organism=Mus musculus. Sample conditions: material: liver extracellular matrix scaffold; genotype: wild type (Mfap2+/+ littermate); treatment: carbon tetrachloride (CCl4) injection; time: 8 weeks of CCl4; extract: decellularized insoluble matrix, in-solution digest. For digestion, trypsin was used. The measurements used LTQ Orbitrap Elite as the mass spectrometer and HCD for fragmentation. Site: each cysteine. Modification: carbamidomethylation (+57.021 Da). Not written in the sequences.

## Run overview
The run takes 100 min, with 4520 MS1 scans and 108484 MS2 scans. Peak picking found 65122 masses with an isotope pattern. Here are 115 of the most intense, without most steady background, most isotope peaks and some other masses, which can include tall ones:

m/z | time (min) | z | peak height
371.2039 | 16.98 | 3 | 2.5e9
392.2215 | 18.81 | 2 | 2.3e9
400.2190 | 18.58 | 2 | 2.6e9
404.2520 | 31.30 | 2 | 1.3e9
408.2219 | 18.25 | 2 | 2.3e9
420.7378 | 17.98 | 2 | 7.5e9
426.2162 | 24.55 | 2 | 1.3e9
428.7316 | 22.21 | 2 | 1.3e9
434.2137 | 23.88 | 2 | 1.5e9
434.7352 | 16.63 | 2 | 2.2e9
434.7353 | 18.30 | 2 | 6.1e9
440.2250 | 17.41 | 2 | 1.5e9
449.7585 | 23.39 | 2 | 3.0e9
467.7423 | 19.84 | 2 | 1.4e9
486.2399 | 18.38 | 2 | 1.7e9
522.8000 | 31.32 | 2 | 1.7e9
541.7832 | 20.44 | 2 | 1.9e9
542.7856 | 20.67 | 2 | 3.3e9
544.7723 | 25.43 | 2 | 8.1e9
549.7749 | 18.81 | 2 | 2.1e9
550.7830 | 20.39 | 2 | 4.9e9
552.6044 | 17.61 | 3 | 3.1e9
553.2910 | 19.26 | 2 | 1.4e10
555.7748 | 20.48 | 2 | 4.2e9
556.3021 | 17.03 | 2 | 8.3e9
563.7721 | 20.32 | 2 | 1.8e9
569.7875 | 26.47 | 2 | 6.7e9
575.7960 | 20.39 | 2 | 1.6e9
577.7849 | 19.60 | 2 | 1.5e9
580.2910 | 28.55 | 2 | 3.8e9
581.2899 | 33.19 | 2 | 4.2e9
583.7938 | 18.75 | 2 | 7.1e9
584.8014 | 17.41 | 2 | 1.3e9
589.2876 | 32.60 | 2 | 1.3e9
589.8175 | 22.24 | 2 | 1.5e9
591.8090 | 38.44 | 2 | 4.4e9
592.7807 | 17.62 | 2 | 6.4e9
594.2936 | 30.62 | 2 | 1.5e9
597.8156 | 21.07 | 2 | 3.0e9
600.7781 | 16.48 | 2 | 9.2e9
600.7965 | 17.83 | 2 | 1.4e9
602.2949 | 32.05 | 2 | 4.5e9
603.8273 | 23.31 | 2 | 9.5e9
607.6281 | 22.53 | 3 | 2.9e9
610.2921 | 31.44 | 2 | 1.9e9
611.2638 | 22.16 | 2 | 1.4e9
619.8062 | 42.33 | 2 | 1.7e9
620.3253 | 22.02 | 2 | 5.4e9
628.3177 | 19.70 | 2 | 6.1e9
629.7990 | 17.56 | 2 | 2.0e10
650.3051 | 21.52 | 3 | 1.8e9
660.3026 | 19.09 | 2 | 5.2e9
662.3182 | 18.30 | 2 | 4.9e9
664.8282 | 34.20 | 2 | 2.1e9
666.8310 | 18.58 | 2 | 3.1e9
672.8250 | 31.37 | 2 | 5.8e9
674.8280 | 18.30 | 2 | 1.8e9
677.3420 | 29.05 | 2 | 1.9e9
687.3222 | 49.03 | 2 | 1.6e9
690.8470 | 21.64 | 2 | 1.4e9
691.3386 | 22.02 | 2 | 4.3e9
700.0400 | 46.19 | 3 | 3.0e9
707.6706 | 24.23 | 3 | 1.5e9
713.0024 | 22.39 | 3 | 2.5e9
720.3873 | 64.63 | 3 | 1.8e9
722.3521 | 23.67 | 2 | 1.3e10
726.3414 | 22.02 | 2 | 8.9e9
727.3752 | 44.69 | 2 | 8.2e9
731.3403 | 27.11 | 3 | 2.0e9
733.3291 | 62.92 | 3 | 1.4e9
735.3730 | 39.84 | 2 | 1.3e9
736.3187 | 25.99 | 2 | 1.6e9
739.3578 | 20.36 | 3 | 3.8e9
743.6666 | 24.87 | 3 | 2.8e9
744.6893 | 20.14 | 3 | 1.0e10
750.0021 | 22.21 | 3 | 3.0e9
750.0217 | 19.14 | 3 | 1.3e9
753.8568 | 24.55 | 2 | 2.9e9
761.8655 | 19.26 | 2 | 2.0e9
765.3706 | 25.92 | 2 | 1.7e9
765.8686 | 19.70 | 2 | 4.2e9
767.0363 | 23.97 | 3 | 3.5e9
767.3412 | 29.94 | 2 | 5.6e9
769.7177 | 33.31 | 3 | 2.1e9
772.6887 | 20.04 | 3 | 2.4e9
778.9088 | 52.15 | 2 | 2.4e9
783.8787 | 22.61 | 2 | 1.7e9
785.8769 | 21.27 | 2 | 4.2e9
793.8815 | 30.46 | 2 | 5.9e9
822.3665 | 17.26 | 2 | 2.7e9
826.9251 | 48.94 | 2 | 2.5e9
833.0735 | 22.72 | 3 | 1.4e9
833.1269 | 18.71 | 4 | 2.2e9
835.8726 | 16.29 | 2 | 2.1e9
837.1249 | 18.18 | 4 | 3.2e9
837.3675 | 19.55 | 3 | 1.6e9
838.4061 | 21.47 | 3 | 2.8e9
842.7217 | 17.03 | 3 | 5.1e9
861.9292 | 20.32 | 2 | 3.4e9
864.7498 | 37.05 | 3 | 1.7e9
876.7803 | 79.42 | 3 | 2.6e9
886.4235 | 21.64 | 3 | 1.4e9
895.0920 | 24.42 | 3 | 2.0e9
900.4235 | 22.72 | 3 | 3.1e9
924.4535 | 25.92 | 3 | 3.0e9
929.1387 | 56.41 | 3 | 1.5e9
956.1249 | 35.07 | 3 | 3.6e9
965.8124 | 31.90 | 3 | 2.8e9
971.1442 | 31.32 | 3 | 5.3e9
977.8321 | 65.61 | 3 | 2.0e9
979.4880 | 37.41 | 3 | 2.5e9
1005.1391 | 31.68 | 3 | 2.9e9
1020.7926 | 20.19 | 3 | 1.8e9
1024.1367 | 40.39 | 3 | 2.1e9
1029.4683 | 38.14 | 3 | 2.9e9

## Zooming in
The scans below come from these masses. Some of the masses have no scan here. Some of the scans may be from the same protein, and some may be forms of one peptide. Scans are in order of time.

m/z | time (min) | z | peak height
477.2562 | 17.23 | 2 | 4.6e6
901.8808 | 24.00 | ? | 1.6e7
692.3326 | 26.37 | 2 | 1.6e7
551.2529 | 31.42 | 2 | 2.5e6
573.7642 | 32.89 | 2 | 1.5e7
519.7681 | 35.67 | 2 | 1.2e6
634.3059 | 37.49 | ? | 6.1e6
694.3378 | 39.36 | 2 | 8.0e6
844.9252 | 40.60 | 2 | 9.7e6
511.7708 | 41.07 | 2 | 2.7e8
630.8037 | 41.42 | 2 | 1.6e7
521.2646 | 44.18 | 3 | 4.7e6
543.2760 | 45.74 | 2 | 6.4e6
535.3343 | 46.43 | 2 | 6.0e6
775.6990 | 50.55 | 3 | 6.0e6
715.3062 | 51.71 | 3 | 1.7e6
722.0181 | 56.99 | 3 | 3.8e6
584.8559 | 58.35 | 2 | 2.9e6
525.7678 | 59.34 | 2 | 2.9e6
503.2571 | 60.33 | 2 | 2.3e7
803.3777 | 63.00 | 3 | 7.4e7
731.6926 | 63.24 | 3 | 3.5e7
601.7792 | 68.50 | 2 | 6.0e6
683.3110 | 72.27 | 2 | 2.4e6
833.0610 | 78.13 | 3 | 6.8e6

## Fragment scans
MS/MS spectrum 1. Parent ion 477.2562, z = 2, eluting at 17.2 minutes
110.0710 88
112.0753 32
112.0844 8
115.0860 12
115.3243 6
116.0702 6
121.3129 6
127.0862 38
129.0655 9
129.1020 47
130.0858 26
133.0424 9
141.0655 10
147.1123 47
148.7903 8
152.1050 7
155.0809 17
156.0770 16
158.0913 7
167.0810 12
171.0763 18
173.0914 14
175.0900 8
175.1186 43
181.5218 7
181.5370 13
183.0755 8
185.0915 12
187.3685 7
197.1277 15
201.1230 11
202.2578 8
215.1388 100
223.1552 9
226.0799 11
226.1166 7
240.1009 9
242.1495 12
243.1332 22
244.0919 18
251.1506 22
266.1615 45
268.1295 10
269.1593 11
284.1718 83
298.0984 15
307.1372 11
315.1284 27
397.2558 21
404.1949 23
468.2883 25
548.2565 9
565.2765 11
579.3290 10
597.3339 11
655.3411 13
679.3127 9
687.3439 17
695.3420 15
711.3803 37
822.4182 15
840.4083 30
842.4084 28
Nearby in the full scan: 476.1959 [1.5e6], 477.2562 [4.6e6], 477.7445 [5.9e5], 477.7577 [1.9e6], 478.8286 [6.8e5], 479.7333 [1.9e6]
Potential peptides:
- LENEALHK, probability 99%
Protein: Shootin-1 (Shtn1, Q8K2Q9)
Peak assignments:
110.0710 imm. H
129.1020 y1-H2O
130.0858 y1-NH3
147.1123 y1
215.1388 a2
223.1552 LH-CO internal
226.0799 EN-H2O internal
243.1332 b2
244.0919 EN internal
251.1506 LH internal
266.1615 y2-H2O
284.1718 y2
315.1284 NEA internal
397.2558 y3
468.2883 y4
579.3290 y5-H2O
597.3339 y5
711.3803 y6
822.4182 y7-H2O
840.4083 y7

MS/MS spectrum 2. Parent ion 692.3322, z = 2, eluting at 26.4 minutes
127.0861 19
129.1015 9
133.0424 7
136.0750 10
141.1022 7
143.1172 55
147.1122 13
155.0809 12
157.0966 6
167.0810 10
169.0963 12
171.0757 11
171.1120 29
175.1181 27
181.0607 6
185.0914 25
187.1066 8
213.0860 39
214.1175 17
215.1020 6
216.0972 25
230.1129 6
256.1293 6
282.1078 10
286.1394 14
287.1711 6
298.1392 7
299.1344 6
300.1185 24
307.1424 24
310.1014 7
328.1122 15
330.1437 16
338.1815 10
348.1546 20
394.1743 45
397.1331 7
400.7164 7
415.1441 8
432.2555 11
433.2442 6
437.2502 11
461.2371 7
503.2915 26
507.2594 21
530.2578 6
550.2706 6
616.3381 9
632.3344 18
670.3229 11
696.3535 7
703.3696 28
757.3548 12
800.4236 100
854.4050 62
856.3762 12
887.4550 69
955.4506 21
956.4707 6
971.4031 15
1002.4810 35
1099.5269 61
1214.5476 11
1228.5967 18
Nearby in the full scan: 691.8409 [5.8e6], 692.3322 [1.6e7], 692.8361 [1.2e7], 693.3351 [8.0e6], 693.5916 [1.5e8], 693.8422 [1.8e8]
Potential peptides:
- GGVSQTPSYLSCK, probability 99%
Protein: Betaine--homocysteine S-methyltransferase 1 (Bhmt, O35490)
Peak assignments:
129.1015 y1-H2O
133.0424 imm. C(cam)
136.0750 imm. Y
147.1122 y1
214.1175 b3
286.1394 TPS internal
307.1424 y2
330.1437 PSY-H2O internal
348.1546 PSY internal
394.1743 y3
461.2371 PSYL internal
507.2594 y4
530.2578 b6
670.3229 y5
757.3548 y6
854.4050 y7
955.4506 y8

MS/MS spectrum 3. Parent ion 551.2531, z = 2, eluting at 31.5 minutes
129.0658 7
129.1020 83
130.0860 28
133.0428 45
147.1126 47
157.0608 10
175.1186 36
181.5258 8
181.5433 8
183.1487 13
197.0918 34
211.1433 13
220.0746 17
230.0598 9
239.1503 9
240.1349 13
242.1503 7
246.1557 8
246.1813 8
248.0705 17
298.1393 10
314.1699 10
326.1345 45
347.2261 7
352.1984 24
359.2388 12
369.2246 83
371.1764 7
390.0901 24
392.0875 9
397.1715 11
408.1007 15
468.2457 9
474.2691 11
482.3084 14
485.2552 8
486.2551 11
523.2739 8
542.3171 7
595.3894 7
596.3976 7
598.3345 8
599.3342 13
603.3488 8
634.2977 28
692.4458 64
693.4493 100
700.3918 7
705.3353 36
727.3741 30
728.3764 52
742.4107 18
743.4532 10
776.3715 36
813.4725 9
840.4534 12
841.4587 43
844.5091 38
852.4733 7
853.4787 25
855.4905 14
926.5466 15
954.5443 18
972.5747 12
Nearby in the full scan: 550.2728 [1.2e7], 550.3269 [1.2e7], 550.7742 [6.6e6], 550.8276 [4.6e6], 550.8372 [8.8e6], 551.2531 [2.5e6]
Potential peptides:
- VN[Ammonia-loss]EAACDIAR, probability 75%
Protein: Betaine--homocysteine S-methyltransferase 1 (Bhmt, O35490), if the peptide is right
Peak assignments:
133.0428 imm. C(cam)
175.1186 y1
197.0918 b2
246.1557 y2
298.1393 a3
326.1345 b3
359.2388 y3
397.1715 b4
474.2691 y4
634.2977 y5
705.3353 y6
776.3715 y7

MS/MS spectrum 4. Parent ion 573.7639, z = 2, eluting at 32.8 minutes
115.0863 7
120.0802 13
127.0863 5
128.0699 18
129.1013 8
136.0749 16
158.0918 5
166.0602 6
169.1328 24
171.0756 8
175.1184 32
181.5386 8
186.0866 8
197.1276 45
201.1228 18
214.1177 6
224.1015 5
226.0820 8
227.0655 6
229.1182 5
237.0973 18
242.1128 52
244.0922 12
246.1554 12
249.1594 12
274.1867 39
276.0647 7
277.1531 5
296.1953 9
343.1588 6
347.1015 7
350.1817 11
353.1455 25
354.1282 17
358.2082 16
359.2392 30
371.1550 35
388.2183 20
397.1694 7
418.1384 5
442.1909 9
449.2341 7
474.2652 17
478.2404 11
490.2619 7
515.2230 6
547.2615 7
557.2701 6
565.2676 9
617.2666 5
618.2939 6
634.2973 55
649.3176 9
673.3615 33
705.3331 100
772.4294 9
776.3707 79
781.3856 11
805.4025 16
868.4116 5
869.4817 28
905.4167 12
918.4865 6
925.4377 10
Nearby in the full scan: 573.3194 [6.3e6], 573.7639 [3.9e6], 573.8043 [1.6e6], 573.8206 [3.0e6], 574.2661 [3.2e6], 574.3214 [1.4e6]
Potential peptides:
- [Formyl]-VNEAACDIAR, probability 85%
Protein: Betaine--homocysteine S-methyltransferase 1 (Bhmt, O35490)
Peak assignments:
128.0699 b1
158.0918 y1-NH3
175.1184 y1
201.1228 DI-CO internal
214.1177 a2
224.1015 b2-H2O
226.0820 NE-H2O internal
229.1182 DI internal
242.1128 b2
244.0922 NE internal
246.1554 y2
276.0647 CD internal
343.1588 a3
347.1015 ACD internal
353.1455 b3-H2O
354.1282 b3-NH3
359.2392 y3
371.1550 b3
418.1384 AACD internal
442.1909 b4
474.2652 y4
617.2666 y5-NH3
634.2973 y5
705.3331 y6
776.3707 y7
905.4167 y8

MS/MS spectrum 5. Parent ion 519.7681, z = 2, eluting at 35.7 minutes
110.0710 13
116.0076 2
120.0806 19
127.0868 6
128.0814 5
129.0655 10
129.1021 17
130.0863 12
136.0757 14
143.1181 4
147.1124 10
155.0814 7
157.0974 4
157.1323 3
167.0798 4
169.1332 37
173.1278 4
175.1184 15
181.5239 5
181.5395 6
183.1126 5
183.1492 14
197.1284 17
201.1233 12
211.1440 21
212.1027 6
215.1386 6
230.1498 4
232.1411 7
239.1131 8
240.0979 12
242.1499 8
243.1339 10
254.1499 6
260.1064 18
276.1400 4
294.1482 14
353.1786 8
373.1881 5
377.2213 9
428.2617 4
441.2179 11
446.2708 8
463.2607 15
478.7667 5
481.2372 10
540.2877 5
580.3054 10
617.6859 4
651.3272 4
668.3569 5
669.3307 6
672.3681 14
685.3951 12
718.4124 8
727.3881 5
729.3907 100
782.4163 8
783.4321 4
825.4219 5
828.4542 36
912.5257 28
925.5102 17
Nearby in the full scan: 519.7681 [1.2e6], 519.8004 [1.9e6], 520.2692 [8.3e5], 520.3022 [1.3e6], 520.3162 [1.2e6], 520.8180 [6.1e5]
Potential peptides:
- QQLEVFM[Oxidation]K, probability 99%
Protein: Betaine--homocysteine S-methyltransferase 1 (Bhmt, O35490)
Peak assignments:
120.0806 imm. F
129.1021 y1-H2O
130.0863 y1-NH3
147.1124 y1
230.1498 y2-CH4SO
239.1131 b2-H2O
240.0979 b2-NH3
276.1400 y2-H2O
294.1482 y2
353.1786 b3-NH3
377.2213 y3-CH4SO
441.2179 y3
481.2372 b4-H2O
540.2877 y4
580.3054 b5-H2O
651.3272 y5-H2O
669.3307 y5
718.4124 y6-CH4SO
727.3881 b6-H2O
782.4163 y6

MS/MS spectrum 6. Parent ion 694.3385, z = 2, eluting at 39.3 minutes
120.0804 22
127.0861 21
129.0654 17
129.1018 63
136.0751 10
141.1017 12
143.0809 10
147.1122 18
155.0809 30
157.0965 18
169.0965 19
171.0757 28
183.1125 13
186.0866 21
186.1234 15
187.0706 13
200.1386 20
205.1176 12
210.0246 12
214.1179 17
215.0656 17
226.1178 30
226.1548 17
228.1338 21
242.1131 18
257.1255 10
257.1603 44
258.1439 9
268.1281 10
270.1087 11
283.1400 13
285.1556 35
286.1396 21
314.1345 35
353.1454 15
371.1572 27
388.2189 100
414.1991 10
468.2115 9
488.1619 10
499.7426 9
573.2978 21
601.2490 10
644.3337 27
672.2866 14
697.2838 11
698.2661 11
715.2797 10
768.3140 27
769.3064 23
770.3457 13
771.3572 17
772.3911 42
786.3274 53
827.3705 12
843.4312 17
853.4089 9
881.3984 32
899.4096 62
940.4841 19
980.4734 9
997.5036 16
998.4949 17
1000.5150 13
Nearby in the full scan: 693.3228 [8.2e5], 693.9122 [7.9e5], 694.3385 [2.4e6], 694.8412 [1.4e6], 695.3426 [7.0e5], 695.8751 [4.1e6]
Potential peptides:
- QVADEGDALVAGGVS, probability 99%
Protein: Betaine--homocysteine S-methyltransferase 1 (Bhmt, O35490)
Peak assignments:
186.0866 AGG internal
200.1386 a2
205.1176 y2
214.1179 GGV internal
228.1338 b2
285.1556 VAGG internal
286.1396 VAD internal
414.1991 b4
697.2838 b7-H2O
698.2661 b7-NH3
715.2797 b7
768.3140 b8-H2O
769.3064 b8-NH3
786.3274 b8
881.3984 b9-H2O
899.4096 b9
980.4734 b10-H2O

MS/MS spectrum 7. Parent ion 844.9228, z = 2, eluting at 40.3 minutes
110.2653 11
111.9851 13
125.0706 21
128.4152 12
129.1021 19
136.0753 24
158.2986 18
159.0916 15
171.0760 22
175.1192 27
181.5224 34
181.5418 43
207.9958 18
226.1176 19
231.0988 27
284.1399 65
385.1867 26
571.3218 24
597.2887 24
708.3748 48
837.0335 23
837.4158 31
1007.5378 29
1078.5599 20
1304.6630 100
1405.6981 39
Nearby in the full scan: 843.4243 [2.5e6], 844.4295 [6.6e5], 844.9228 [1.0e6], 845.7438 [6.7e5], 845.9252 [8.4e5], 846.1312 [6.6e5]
Potential peptides:
- PWTPEAAVEHPEAVR, probability 99%
Protein: Betaine--homocysteine S-methyltransferase 1 (Bhmt, O35490)
Peak assignments:
159.0916 imm. W
175.1192 y1
284.1399 b2
385.1867 b3
571.3218 y5
597.2887 PEAAVE internal
708.3748 y6
837.4158 y7
1007.5378 y9
1078.5599 y10
1304.6630 y12
1405.6981 y13

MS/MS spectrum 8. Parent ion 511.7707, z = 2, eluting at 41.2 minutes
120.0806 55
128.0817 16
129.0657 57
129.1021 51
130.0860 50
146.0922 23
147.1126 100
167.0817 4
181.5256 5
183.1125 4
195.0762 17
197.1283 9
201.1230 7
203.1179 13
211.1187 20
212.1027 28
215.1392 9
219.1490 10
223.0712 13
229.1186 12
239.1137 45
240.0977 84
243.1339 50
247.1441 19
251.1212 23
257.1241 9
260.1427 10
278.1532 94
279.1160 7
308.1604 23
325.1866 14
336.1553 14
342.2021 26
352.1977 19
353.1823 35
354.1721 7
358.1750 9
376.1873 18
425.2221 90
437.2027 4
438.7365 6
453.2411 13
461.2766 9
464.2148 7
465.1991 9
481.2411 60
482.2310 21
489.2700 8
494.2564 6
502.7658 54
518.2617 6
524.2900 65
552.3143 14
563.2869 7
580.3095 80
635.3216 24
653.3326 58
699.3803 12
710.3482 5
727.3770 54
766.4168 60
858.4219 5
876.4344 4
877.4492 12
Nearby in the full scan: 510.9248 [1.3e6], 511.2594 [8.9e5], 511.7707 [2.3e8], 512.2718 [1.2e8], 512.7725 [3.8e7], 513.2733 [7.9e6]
Relative to scan 5, this peptide measures about 15.99 Da lighter. The peaks in common include scan 5's y1. Shifted by that mass: scan 5's y2 to 278.1532, y3 to 425.2221, y4 to 524.2900, y5 to 653.3326, y6 to 766.4168.
Potential peptides:
- QQLEVFMK, probability 99%
Protein: Betaine--homocysteine S-methyltransferase 1 (Bhmt, O35490)
Peak assignments:
120.0806 imm. F
129.1021 y1-H2O
130.0860 y1-NH3
147.1126 y1
201.1230 EV-CO internal
215.1392 LE-CO internal
219.1490 VF-CO internal
229.1186 EV internal
239.1137 b2-H2O
240.0977 b2-NH3
243.1339 LE internal
247.1441 VF internal
251.1212 FM-CO internal
257.1241 b2
260.1427 y2-H2O
278.1532 y2
279.1160 FM internal
342.2021 LEV internal
352.1977 b3-H2O
353.1823 b3-NH3
358.1750 EVF-H2O internal
376.1873 EVF internal
425.2221 y3
438.7365 y7-H2O++
481.2411 b4-H2O
489.2700 LEVF internal
502.7658 parent-H2O++
524.2900 y4
580.3095 b5-H2O
635.3216 y5-H2O
653.3326 y5
727.3770 b6-H2O
766.4168 y6
858.4219 b7-H2O
876.4344 b7
877.4492 y7-NH3

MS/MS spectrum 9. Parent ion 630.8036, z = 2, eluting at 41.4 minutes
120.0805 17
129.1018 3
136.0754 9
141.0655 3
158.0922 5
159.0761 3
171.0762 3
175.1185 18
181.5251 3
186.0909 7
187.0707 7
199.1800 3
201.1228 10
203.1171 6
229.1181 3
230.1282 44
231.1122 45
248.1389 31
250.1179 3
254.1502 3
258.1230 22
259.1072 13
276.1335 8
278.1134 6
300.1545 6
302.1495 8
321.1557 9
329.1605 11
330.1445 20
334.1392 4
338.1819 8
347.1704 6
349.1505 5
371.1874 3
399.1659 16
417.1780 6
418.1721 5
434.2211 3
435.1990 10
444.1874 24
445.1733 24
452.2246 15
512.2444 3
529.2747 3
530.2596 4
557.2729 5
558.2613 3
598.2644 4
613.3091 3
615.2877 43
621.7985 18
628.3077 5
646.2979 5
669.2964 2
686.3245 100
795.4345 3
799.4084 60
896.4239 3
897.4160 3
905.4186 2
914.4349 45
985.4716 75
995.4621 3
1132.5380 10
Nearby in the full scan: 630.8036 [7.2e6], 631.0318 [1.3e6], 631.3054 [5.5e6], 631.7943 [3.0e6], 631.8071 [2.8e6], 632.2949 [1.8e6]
Potential peptides:
- QFADIAYNYR, probability 99%
Protein: Phenylalanine-4-hydroxylase (Pah, P16331)
Peak assignments:
120.0805 imm. F
136.0754 imm. Y
158.0922 y1-NH3
159.0761 AD-CO internal
175.1185 y1
187.0707 AD internal
201.1228 DI-CO internal
229.1181 DI internal
248.1389 a2
250.1179 YN-CO internal
258.1230 b2-H2O
259.1072 b2-NH3
276.1335 b2
278.1134 YN internal
300.1545 ADI internal
321.1557 y2-NH3
329.1605 b3-H2O
330.1445 b3-NH3
334.1392 FAD internal
338.1819 y2
347.1704 b3
349.1505 AYN internal
435.1990 y3-NH3
444.1874 b4-H2O
445.1733 b4-NH3
452.2246 y3
557.2729 b5-H2O
598.2644 y4-NH3
615.2877 y4
621.7985 parent-H2O++
628.3077 b6-H2O
669.2964 y5-NH3
686.3245 y5
799.4084 y6
896.4239 y7-H2O
897.4160 y7-NH3
905.4186 b8-H2O
914.4349 y7
985.4716 y8
1132.5380 y9

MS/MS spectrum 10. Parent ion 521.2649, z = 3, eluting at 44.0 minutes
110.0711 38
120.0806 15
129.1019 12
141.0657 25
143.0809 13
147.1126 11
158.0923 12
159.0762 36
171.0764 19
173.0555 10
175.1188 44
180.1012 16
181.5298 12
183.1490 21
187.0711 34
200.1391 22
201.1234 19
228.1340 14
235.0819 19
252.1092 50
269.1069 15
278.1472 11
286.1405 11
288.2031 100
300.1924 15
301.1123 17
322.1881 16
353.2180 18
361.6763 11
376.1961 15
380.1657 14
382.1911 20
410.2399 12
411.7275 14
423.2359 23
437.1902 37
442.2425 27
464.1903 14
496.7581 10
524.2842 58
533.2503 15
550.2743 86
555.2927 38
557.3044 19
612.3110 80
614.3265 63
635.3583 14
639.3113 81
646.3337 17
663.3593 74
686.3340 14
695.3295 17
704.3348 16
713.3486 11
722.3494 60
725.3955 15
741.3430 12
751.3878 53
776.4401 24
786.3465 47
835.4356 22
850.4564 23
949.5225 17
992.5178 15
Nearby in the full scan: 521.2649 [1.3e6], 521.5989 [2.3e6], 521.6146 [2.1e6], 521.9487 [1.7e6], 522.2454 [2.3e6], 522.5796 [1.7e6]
Potential peptides:
- NHQGLLLM[Oxidation]DTTFR, probability 99%
Protein: Pyruvate carboxylase, mitochondrial (Pc, Q05920)
Peak assignments:
110.0711 imm. H
120.0806 imm. F
158.0923 y1-NH3
175.1188 y1
235.0819 b2-NH3
252.1092 b2
322.1881 y2
380.1657 b3
423.2359 y3
437.1902 b4
524.2842 y4
533.2503 b5-NH3
550.2743 b5
639.3113 y5
646.3337 b6-NH3
663.3593 b6
722.3494 y6-CH4SO
776.4401 b7
786.3465 y6
835.4356 y7-CH4SO
Another precursor seems to contribute: GENLSLVVHGPGDIR [z=3] - b2 187.0711, y2 288.2031, b3 301.1123, y5 557.3044, y6 614.3265, y7 751.3878, y8 850.4564, y9 949.5225

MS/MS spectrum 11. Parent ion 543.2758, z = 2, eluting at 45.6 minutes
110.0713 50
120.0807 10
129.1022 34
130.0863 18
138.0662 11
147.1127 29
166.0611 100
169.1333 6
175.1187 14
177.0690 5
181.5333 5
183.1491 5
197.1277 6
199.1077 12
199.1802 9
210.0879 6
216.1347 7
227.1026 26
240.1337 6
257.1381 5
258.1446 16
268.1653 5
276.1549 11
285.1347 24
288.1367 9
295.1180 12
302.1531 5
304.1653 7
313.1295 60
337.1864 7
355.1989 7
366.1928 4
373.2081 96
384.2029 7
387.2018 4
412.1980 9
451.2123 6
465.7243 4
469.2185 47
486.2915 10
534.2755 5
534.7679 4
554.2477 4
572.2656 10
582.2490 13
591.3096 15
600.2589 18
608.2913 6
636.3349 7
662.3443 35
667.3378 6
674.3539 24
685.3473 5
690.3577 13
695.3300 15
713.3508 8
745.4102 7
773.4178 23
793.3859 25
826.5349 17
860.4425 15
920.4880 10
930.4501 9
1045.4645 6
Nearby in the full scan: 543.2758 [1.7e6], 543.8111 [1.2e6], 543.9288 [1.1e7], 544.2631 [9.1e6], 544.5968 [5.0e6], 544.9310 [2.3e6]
Potential peptides:
- [Formyl]-HFVGMLPEK, probability 90%
Protein: Destrin (Dstn, Q9R0P5)
Peak assignments:
110.0713 imm. H
120.0807 imm. F
129.1022 y1-H2O
130.0863 y1-NH3
138.0662 a1
147.1127 y1
166.0611 b1
199.1077 PE-CO internal
227.1026 PE internal
258.1446 y2-H2O
276.1549 y2
285.1347 a2
288.1367 VGM internal
295.1180 b2-H2O
302.1531 GML internal
304.1653 FVG internal
313.1295 b2
355.1989 y3-H2O
373.2081 y3
384.2029 a3
412.1980 b3
451.2123 b4-H2O
469.2185 b4
486.2915 y4
534.2755 parent-H2O++
534.7679 parent-NH3++
572.2656 a5
582.2490 b5-H2O
600.2589 b5
674.3539 y6
685.3473 a6
695.3300 b6-H2O
713.3508 b6
773.4178 y7
920.4880 y8

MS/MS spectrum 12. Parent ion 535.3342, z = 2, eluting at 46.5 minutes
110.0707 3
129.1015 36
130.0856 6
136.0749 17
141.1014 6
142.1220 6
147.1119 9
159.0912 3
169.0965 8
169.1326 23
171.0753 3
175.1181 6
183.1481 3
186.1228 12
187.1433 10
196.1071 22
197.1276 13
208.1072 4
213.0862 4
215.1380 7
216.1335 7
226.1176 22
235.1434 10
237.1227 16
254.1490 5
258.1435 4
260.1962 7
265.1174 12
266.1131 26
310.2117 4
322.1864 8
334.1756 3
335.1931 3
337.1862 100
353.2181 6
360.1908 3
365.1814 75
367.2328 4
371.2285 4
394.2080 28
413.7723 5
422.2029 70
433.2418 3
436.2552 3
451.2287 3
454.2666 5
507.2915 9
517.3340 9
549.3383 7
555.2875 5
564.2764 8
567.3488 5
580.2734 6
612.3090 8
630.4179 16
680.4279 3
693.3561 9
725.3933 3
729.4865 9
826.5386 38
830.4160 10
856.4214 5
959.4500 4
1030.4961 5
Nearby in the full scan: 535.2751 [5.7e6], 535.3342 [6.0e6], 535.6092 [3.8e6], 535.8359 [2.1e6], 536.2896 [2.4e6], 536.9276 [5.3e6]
Potential peptides:
- [Formyl]-SKPVLGSIIK, probability 65%
- S[Formyl]KPVLGSIIK, probability 20%
Protein: Phenylalanine-4-hydroxylase (Pah, P16331)
Peak assignments for the leading candidate:
129.1015 y1-H2O
130.0856 y1-NH3
147.1119 y1
216.1335 a2
226.1176 b2-H2O
260.1962 y2
413.7723 y8++
517.3340 y5
630.4179 y6
729.4865 y7
826.5386 y8

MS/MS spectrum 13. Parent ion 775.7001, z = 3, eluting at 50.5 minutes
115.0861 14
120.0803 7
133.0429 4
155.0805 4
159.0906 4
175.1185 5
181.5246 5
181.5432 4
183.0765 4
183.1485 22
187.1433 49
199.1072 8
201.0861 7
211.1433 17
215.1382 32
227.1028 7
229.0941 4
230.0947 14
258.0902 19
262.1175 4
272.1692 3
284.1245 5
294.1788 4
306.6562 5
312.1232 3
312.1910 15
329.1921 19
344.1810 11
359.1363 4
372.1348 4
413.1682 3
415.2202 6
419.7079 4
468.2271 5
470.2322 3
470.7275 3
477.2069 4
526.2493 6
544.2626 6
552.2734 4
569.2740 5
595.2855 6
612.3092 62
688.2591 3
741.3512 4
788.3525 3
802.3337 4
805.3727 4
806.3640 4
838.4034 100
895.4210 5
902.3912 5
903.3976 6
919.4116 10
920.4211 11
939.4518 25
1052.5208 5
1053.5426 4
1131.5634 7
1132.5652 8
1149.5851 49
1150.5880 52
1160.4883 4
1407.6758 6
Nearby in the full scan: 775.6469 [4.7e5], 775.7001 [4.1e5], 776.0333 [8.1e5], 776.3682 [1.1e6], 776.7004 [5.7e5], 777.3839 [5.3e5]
Potential peptides:
- TLEAEFNNPCPLTPEPGEGPR, probability 99%
Protein: Shootin-1 (Shtn1, Q8K2Q9)
Peak assignments:
120.0803 imm. F
133.0429 imm. C(cam)
155.0805 PG internal
175.1185 y1
183.0765 EA-H2O internal
183.1485 PL-CO internal
187.1433 a2
199.1072 TP internal
201.0861 EA internal
211.1433 PL internal
215.1382 b2
227.1028 PE internal
229.0941 NN internal
230.0947 PC-CO internal
258.0902 PC internal
262.1175 FN internal
272.1692 y2
284.1245 EPG internal
294.1788 PLT-H2O internal
306.6562 y6++
312.1910 PLT internal
329.1921 y3
344.1810 b3
372.1348 NPC internal
413.1682 EPGE internal
415.2202 b4
419.7079 y8++
468.2271 PCPL internal
470.2322 y9++
526.2493 b5-H2O
544.2626 b5
569.2740 PCPLT internal
595.2855 y6-NH3
612.3092 y6
741.3512 y7
788.3525 b7-NH3
805.3727 b7
838.4034 y8
902.3912 b8-NH3
919.4116 b8
920.4211 b8 isotope
939.4518 y9
1052.5208 y10
1131.5634 y11-H2O
1132.5652 y11-NH3
1149.5851 y11
1150.5880 y11 isotope

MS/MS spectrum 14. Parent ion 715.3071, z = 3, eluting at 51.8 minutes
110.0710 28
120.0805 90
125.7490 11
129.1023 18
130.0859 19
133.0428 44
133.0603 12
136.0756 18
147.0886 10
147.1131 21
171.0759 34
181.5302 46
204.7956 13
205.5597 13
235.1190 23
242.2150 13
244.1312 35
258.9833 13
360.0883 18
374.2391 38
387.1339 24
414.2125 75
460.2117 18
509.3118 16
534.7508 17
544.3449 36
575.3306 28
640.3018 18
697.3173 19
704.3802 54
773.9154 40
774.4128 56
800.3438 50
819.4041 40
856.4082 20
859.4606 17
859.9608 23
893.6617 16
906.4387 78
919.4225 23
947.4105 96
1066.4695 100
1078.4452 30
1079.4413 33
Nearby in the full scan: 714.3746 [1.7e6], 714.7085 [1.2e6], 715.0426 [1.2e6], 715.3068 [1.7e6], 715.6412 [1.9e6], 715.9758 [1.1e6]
Potential peptides:
- LYHPECFMCSDCGLNLK, probability 99%
Protein: PDZ and LIM domain protein 4 (Pdlim4, P70271)
Peak assignments:
110.0710 imm. H
120.0805 imm. F
129.1023 y1-H2O
130.0859 y1-NH3
133.0428 imm. C(cam)
136.0756 imm. Y
147.1131 y1
235.1190 HP internal
374.2391 y3
387.1339 PEC internal
414.2125 b3
544.3449 y5
640.3018 b5
704.3802 y6
800.3438 b6
819.4041 y7
906.4387 y8
947.4105 b7
1066.4695 y9
1078.4452 b8
1079.4413 b8 isotope

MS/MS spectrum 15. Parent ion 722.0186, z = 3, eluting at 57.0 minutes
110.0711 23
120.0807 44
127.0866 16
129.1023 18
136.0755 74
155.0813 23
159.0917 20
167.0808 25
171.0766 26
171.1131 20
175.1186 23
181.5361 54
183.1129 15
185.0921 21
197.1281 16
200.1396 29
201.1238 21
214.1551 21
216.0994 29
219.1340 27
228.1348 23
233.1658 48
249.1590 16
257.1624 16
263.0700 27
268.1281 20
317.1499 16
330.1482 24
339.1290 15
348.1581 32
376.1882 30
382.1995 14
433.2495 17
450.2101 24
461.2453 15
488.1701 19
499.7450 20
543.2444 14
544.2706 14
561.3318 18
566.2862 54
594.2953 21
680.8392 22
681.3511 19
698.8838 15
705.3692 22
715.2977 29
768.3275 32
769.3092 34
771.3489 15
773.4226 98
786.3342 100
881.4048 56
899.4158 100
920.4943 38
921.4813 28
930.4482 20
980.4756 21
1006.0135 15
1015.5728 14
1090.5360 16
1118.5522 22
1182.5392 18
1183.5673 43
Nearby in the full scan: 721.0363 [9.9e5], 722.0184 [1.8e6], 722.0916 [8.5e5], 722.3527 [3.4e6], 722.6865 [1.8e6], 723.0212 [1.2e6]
Relative to scan 6, the neutral mass is about 776.37 Da heavier. Recurring here: scan 6's b2, b8 and b9.
Potential peptides:
- QVADEGDALVAGGVSQTPSYLS, probability 90%
Protein: Betaine--homocysteine S-methyltransferase 1 (Bhmt, O35490)
Peak assignments:
136.0755 imm. Y
200.1396 a2
201.1238 y2-H2O
219.1340 y2
228.1348 b2
317.1499 SQT internal
330.1482 PSY-H2O internal
348.1581 PSY internal
382.1995 y3
461.2453 PSYL internal
543.2444 b5
566.2862 y5
715.2977 b7
768.3275 b8-H2O
769.3092 b8-NH3
786.3342 b8
881.4048 b9-H2O
899.4158 b9
980.4756 b10-H2O
1183.5673 b13

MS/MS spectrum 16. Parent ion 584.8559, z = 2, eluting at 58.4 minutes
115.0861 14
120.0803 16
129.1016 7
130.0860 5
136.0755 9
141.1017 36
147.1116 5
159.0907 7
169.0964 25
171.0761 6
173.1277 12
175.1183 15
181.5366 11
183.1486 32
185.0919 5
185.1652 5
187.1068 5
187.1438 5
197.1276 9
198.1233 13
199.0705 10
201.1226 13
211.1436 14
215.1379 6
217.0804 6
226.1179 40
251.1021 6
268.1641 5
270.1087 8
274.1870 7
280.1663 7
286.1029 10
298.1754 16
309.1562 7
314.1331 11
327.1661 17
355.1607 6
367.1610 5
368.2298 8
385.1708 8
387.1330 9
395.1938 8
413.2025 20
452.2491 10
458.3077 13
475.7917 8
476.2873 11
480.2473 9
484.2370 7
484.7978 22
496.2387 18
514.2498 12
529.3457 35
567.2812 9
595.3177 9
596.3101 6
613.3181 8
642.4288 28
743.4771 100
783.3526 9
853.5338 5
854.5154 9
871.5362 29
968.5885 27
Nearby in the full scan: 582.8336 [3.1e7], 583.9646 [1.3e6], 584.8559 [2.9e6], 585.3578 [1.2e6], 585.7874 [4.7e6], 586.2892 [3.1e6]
Potential peptides:
- LSPQTLAAIVR, probability 99%
Protein: Grancalcin (Gca, Q8VC88)
Peak assignments:
173.1277 a2
175.1183 y1
185.0919 SP internal
187.1438 TL-CO internal
197.1276 TL-H2O internal
198.1233 PQ-CO internal
201.1226 b2
215.1379 TL internal
226.1179 PQ internal
274.1870 y2
280.1663 b3-H2O
298.1754 b3
309.1562 PQT-H2O internal
327.1661 PQT internal
458.3077 y4
475.7917 y9-H2O++
476.2873 y9-NH3++
484.7978 y9++
529.3457 y5
642.4288 y6
743.4771 y7
854.5154 y8-NH3
871.5362 y8
968.5885 y9

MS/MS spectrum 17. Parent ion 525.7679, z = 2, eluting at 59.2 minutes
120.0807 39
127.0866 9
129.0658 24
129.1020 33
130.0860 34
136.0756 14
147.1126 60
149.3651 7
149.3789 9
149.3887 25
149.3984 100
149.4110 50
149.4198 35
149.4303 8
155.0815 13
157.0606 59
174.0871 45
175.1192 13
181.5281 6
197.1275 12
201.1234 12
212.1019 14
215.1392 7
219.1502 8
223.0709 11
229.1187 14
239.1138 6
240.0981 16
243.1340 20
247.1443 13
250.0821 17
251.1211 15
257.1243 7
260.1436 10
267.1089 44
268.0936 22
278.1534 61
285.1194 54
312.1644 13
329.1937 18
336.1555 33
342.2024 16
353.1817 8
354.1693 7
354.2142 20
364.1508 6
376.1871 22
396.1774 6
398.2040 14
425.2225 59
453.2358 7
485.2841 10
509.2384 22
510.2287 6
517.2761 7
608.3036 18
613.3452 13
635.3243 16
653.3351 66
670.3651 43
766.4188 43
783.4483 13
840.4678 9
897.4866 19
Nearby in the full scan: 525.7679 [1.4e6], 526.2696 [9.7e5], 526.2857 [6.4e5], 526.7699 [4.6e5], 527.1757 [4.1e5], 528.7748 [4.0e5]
Against scan 8, this peptide measures about 27.99 Da heavier. Recurring here: that scan's y1, y2, y3, y5 and y6. Moved by the same mass: scan 8's b2 to 285.1194.
Potential peptides:
- [Formyl]-QQLEVFMK, probability 85%
Protein: Betaine--homocysteine S-methyltransferase 1 (Bhmt, O35490)
Peak assignments:
120.0807 imm. F
129.0658 a1
129.1020 y1-H2O
130.0860 y1-NH3
147.1126 y1
157.0606 b1
201.1234 EV-CO internal
215.1392 LE-CO internal
219.1502 VF-CO internal
229.1187 EV internal
243.1340 LE internal
247.1443 VF internal
257.1243 a2
260.1436 y2-H2O
267.1089 b2-H2O
268.0936 b2-NH3
278.1534 y2
285.1194 b2
342.2024 LEV internal
376.1871 EVF internal
398.2040 b3
425.2225 y3
509.2384 b4-H2O
608.3036 b5-H2O
635.3243 y5-H2O
653.3351 y5
766.4188 y6

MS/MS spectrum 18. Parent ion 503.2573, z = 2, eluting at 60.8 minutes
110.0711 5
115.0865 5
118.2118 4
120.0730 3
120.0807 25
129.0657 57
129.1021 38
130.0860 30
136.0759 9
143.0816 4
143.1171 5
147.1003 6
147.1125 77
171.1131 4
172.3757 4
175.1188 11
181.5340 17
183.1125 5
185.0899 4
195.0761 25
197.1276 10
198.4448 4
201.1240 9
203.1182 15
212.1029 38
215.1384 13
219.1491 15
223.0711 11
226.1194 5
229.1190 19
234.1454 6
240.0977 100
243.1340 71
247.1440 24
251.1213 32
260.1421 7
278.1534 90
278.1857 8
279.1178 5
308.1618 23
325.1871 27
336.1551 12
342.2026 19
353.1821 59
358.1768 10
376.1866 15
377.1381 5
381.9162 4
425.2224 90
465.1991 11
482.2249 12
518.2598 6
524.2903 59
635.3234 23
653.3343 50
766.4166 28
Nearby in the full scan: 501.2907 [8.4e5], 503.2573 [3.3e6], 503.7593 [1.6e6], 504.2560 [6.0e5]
Against scan 8, this peptide measures about 17.03 Da lighter. The peaks in common include scan 8's y1, y2, y3, y4, y5 and y6. Shifted by that mass: that scan's b2 to 240.0977.
Potential peptides:
- [Gln->pyro-Glu]-QQLEVFMK, probability 99%
Protein: Betaine--homocysteine S-methyltransferase 1 (Bhmt, O35490)
Peak assignments:
120.0807 imm. F
129.1021 y1-H2O
130.0860 y1-NH3
147.1125 y1
201.1240 EV-CO internal
212.1029 a2
215.1384 LE-CO internal
219.1491 VF-CO internal
223.0711 b2-NH3
229.1190 EV internal
240.0977 b2
243.1340 LE internal
247.1440 VF internal
251.1213 FM-CO internal
260.1421 y2-H2O
278.1534 y2
279.1178 FM internal
325.1871 a3
336.1551 b3-NH3
342.2026 LEV internal
353.1821 b3
358.1768 EVF-H2O internal
376.1866 EVF internal
425.2224 y3
465.1991 b4-NH3
482.2249 b4
524.2903 y4
635.3234 y5-H2O
653.3343 y5
766.4166 y6

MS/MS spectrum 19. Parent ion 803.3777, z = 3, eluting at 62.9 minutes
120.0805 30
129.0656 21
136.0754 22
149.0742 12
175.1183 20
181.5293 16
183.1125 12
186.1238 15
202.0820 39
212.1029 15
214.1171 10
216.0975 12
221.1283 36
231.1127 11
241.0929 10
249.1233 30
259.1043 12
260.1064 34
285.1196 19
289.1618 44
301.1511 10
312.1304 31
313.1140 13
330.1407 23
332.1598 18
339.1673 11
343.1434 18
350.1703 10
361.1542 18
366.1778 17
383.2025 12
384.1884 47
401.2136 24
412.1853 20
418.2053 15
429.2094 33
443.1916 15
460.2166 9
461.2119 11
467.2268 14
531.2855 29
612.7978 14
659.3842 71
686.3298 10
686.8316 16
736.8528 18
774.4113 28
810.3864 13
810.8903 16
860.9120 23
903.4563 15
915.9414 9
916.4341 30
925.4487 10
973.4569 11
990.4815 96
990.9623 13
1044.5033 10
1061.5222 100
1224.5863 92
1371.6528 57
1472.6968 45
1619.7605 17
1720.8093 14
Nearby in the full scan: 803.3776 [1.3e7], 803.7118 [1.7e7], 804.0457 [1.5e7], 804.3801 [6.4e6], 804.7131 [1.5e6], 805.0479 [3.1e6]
Potential peptides:
- AGSNVMQTFTFYASEDKLENR, probability 99%
Protein: Betaine--homocysteine S-methyltransferase 1 (Bhmt, O35490)
Peak assignments:
120.0805 imm. F
129.0656 b2
136.0754 imm. Y
175.1183 y1
186.1238 NV-CO internal
202.0820 SN internal
214.1171 NV internal
216.0975 b3
221.1283 TF-CO internal
231.1127 TF-H2O internal
241.0929 GSN-H2O internal
249.1233 TF internal
259.1043 GSN internal
260.1064 MQ internal
289.1618 y2
301.1511 SNV internal
312.1304 b4-H2O
313.1140 b4-NH3
330.1407 b4
332.1598 TFT-H2O internal
343.1434 MQT-H2O internal
350.1703 TFT internal
361.1542 MQT internal
401.2136 a5
412.1853 b5-NH3
418.2053 y3
429.2094 b5
531.2855 y4
612.7978 y10++
659.3842 y5
686.3298 y11++
686.8316 y11++ isotope
736.8528 y12++
774.4113 y6
810.3864 y13++
810.8903 y13++ isotope
860.9120 y14++
903.4563 y7
915.9414 y15-H2O++
916.4341 y15-NH3++
973.4569 y8-NH3
990.4815 y8
1044.5033 y9-NH3
1061.5222 y9
1224.5863 y10
1371.6528 y11
1472.6968 y12
1619.7605 y13
1720.8093 y14

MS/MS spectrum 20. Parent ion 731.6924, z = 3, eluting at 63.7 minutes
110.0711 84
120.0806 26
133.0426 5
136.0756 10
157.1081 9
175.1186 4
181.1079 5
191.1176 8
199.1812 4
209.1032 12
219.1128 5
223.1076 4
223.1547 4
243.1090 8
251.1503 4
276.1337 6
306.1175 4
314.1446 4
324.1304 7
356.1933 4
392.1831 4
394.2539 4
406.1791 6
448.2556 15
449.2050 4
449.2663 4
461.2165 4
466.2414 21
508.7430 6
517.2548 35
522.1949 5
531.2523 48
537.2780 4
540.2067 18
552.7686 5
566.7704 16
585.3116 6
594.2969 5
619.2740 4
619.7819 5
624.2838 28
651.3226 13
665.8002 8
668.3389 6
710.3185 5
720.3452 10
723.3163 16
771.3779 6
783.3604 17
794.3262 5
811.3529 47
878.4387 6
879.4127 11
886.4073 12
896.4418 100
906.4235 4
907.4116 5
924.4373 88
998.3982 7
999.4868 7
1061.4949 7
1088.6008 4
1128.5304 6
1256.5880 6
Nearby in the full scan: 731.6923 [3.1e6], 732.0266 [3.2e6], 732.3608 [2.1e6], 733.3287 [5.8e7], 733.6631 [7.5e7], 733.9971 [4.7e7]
Potential peptides:
- FANQILSYGAELDADHPGFK, probability 99%
Protein: Phenylalanine-4-hydroxylase (Pah, P16331)
Peak assignments:
110.0711 imm. H
120.0806 imm. F
136.0756 imm. Y
191.1176 a2
219.1128 b2
314.1446 ANQ internal
324.1304 ADH internal
356.1933 NQI internal
448.2556 y4
461.2165 b4
585.3116 y5
771.3779 y7
886.4073 y8
999.4868 y9
1128.5304 y10
1256.5880 y12

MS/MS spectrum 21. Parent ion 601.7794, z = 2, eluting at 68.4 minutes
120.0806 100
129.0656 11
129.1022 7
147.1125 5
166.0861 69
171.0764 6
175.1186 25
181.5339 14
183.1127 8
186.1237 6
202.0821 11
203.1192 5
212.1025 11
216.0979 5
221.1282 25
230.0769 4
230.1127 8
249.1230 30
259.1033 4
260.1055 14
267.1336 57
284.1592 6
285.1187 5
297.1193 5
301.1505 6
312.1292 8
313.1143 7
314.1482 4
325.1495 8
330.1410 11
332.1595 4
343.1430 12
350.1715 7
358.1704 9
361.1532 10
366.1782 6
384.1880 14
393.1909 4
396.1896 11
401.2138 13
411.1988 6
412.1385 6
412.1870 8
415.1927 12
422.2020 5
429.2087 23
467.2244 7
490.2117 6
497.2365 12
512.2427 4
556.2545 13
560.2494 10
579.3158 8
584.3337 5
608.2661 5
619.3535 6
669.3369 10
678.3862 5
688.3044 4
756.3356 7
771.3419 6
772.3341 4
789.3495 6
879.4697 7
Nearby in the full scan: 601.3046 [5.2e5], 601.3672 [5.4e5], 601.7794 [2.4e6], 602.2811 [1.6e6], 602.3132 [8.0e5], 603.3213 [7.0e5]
Relative to scan 19, the neutral mass is about 1205.57 Da lighter. Recurring here: that scan's b2, b3, b4 and b5. Moved by the same mass: scan 19's y11 to 166.0861 (y1 here), y12 to 267.1336 (y2 here).
Potential peptides:
- AGSNVMQTFTF, probability 99%
Protein: Betaine--homocysteine S-methyltransferase 1 (Bhmt, O35490)
Peak assignments:
120.0806 imm. F
129.0656 b2
166.0861 y1
202.0821 SN internal
212.1025 QT-H2O internal
216.0979 b3
230.1127 QT internal
249.1230 y2-H2O
259.1033 GSN internal
260.1055 MQ internal
267.1336 y2
301.1505 SNV internal
312.1292 b4-H2O
313.1143 b4-NH3
330.1410 b4
332.1595 TFT-H2O internal
343.1430 MQT-H2O internal
350.1715 TFT internal
358.1704 GSNV internal
361.1532 MQT internal
396.1896 y3-H2O
401.2138 a5
411.1988 b5-H2O
412.1870 b5-NH3
429.2087 b5
497.2365 y4-H2O
560.2494 b6
688.3044 b7
756.3356 y6-H2O
771.3419 b8-H2O
772.3341 b8-NH3
789.3495 b8

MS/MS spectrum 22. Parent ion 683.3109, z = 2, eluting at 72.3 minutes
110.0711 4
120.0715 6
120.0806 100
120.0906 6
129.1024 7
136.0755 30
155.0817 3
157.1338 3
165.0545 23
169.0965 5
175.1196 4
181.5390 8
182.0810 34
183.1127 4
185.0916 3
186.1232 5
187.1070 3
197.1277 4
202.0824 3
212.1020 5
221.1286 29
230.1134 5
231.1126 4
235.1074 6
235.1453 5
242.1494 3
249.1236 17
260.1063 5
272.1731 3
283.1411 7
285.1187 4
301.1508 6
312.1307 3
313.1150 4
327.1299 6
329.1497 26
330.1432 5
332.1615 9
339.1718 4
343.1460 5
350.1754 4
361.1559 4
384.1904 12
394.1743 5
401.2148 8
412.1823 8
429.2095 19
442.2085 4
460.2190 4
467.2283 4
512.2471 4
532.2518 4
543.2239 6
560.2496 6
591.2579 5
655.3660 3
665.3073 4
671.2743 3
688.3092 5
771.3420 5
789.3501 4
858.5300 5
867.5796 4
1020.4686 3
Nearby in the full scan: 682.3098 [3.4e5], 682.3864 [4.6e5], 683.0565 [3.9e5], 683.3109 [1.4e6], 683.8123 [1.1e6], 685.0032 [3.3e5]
Compared with scan 21, this peptide measures about 163.06 Da heavier. The peaks in common include scan 21's b4, b5, b6, b7 and b8. Moved by the same mass: scan 21's y1 to 329.1497 (y2 here).
Potential peptides:
- AGSNVMQTFTFY, probability 99%
Protein: Betaine--homocysteine S-methyltransferase 1 (Bhmt, O35490)
Peak assignments:
120.0806 imm. F
136.0755 imm. Y
182.0810 y1
202.0824 SN internal
212.1020 QT-H2O internal
221.1286 TF-CO internal
230.1134 QT internal
231.1126 TF-H2O internal
249.1236 TF internal
260.1063 MQ internal
283.1411 SNV-H2O internal
301.1508 SNV internal
312.1307 b4-H2O
313.1150 b4-NH3
329.1497 y2
330.1432 b4
343.1460 MQT-H2O internal
361.1559 MQT internal
401.2148 a5
412.1823 b5-NH3
429.2095 b5
460.2190 VMQT internal
532.2518 a6
543.2239 b6-NH3
560.2496 b6
688.3092 b7
771.3420 b8-H2O
789.3501 b8

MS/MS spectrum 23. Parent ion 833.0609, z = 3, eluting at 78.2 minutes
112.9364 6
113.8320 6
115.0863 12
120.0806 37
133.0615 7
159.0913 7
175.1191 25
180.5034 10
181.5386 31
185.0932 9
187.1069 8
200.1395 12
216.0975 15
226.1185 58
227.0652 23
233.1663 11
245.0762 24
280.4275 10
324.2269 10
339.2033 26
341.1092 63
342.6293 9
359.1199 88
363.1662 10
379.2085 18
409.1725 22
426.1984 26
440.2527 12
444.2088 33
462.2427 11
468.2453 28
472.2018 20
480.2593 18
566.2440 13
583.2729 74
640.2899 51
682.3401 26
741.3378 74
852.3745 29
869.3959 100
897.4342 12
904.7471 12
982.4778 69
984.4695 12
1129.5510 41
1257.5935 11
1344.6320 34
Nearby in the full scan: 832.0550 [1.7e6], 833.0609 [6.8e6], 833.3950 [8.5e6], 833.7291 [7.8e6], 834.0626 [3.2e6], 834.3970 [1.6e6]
Potential peptides:
- EDNIPQLEDVSQFLQTCTGFR, probability 99%
Protein: Phenylalanine-4-hydroxylase (Pah, P16331)
Peak assignments:
120.0806 imm. F
175.1191 y1
187.1069 VS internal
216.0975 SQ internal
226.1185 PQ internal
227.0652 b2-H2O
245.0762 b2
339.2033 IPQ internal
341.1092 b3-H2O
359.1199 b3
363.1662 SQF internal
379.2085 y3
426.1984 y7-H2O++
444.2088 a4
462.2427 y4-H2O
468.2453 PQLE internal
472.2018 b4
480.2593 y4
583.2729 PQLED internal
640.2899 y5
682.3401 PQLEDV internal
741.3378 y6
852.3745 y7-NH3
869.3959 y7
982.4778 y8
1129.5510 y9
1257.5935 y10
1344.6320 y11

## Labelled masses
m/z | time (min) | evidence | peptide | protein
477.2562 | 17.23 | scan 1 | LENEALHK | Shtn1
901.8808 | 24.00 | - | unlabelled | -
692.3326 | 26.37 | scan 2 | GGVSQTPSYLSCK | Bhmt
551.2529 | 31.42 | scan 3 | VN[Ammonia-loss]EAACDIAR (uncertain) | Bhmt, if the peptide is right
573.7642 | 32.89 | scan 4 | [Formyl]-VNEAACDIAR | Bhmt
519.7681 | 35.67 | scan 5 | QQLEVFM[Oxidation]K | Bhmt
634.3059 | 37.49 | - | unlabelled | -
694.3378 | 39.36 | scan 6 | QVADEGDALVAGGVS | Bhmt
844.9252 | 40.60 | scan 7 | PWTPEAAVEHPEAVR | Bhmt
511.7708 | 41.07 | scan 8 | QQLEVFMK | Bhmt
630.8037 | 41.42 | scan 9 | QFADIAYNYR | Pah
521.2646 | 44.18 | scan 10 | NHQGLLLM[Oxidation]DTTFR | Pc
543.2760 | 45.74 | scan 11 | [Formyl]-HFVGMLPEK | Dstn
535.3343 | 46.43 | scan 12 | [Formyl]-SKPVLGSIIK (site uncertain) | Pah
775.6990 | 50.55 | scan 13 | TLEAEFNNPCPLTPEPGEGPR | Shtn1
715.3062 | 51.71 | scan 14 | LYHPECFMCSDCGLNLK | Pdlim4
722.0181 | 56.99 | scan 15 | QVADEGDALVAGGVSQTPSYLS | Bhmt
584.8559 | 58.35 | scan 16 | LSPQTLAAIVR | Gca
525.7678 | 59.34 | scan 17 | [Formyl]-QQLEVFMK | Bhmt
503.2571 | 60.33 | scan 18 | [Gln->pyro-Glu]-QQLEVFMK | Bhmt
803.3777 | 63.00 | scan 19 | AGSNVMQTFTFYASEDKLENR | Bhmt
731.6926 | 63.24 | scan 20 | FANQILSYGAELDADHPGFK | Pah
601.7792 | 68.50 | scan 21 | AGSNVMQTFTF | Bhmt
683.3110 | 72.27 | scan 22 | AGSNVMQTFTFY | Bhmt
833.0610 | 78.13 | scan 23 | EDNIPQLEDVSQFLQTCTGFR | Pah

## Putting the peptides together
- Scans 1 and 13: 2 peptides of Shootin-1 (Shtn1, Q8K2Q9). These scans cover residues 294-301 and 525-545 of its 631 residues.
- Scans 2, 4, 5, 6, 7, 8, 15, 17, 18, 19, 21 and 22: 9 peptides of Betaine--homocysteine S-methyltransferase 1 (Bhmt, O35490). These scans cover residues 43-57, 66-86, 99-132 and 143-150 of its 407 residues. Scan 3 may belong here too.
- Scans 9, 12, 20 and 23: 4 peptides of Phenylalanine-4-hydroxylase (Pah, P16331). These scans cover residues 87-96, 131-150, 160-169 and 221-241 of its 453 residues.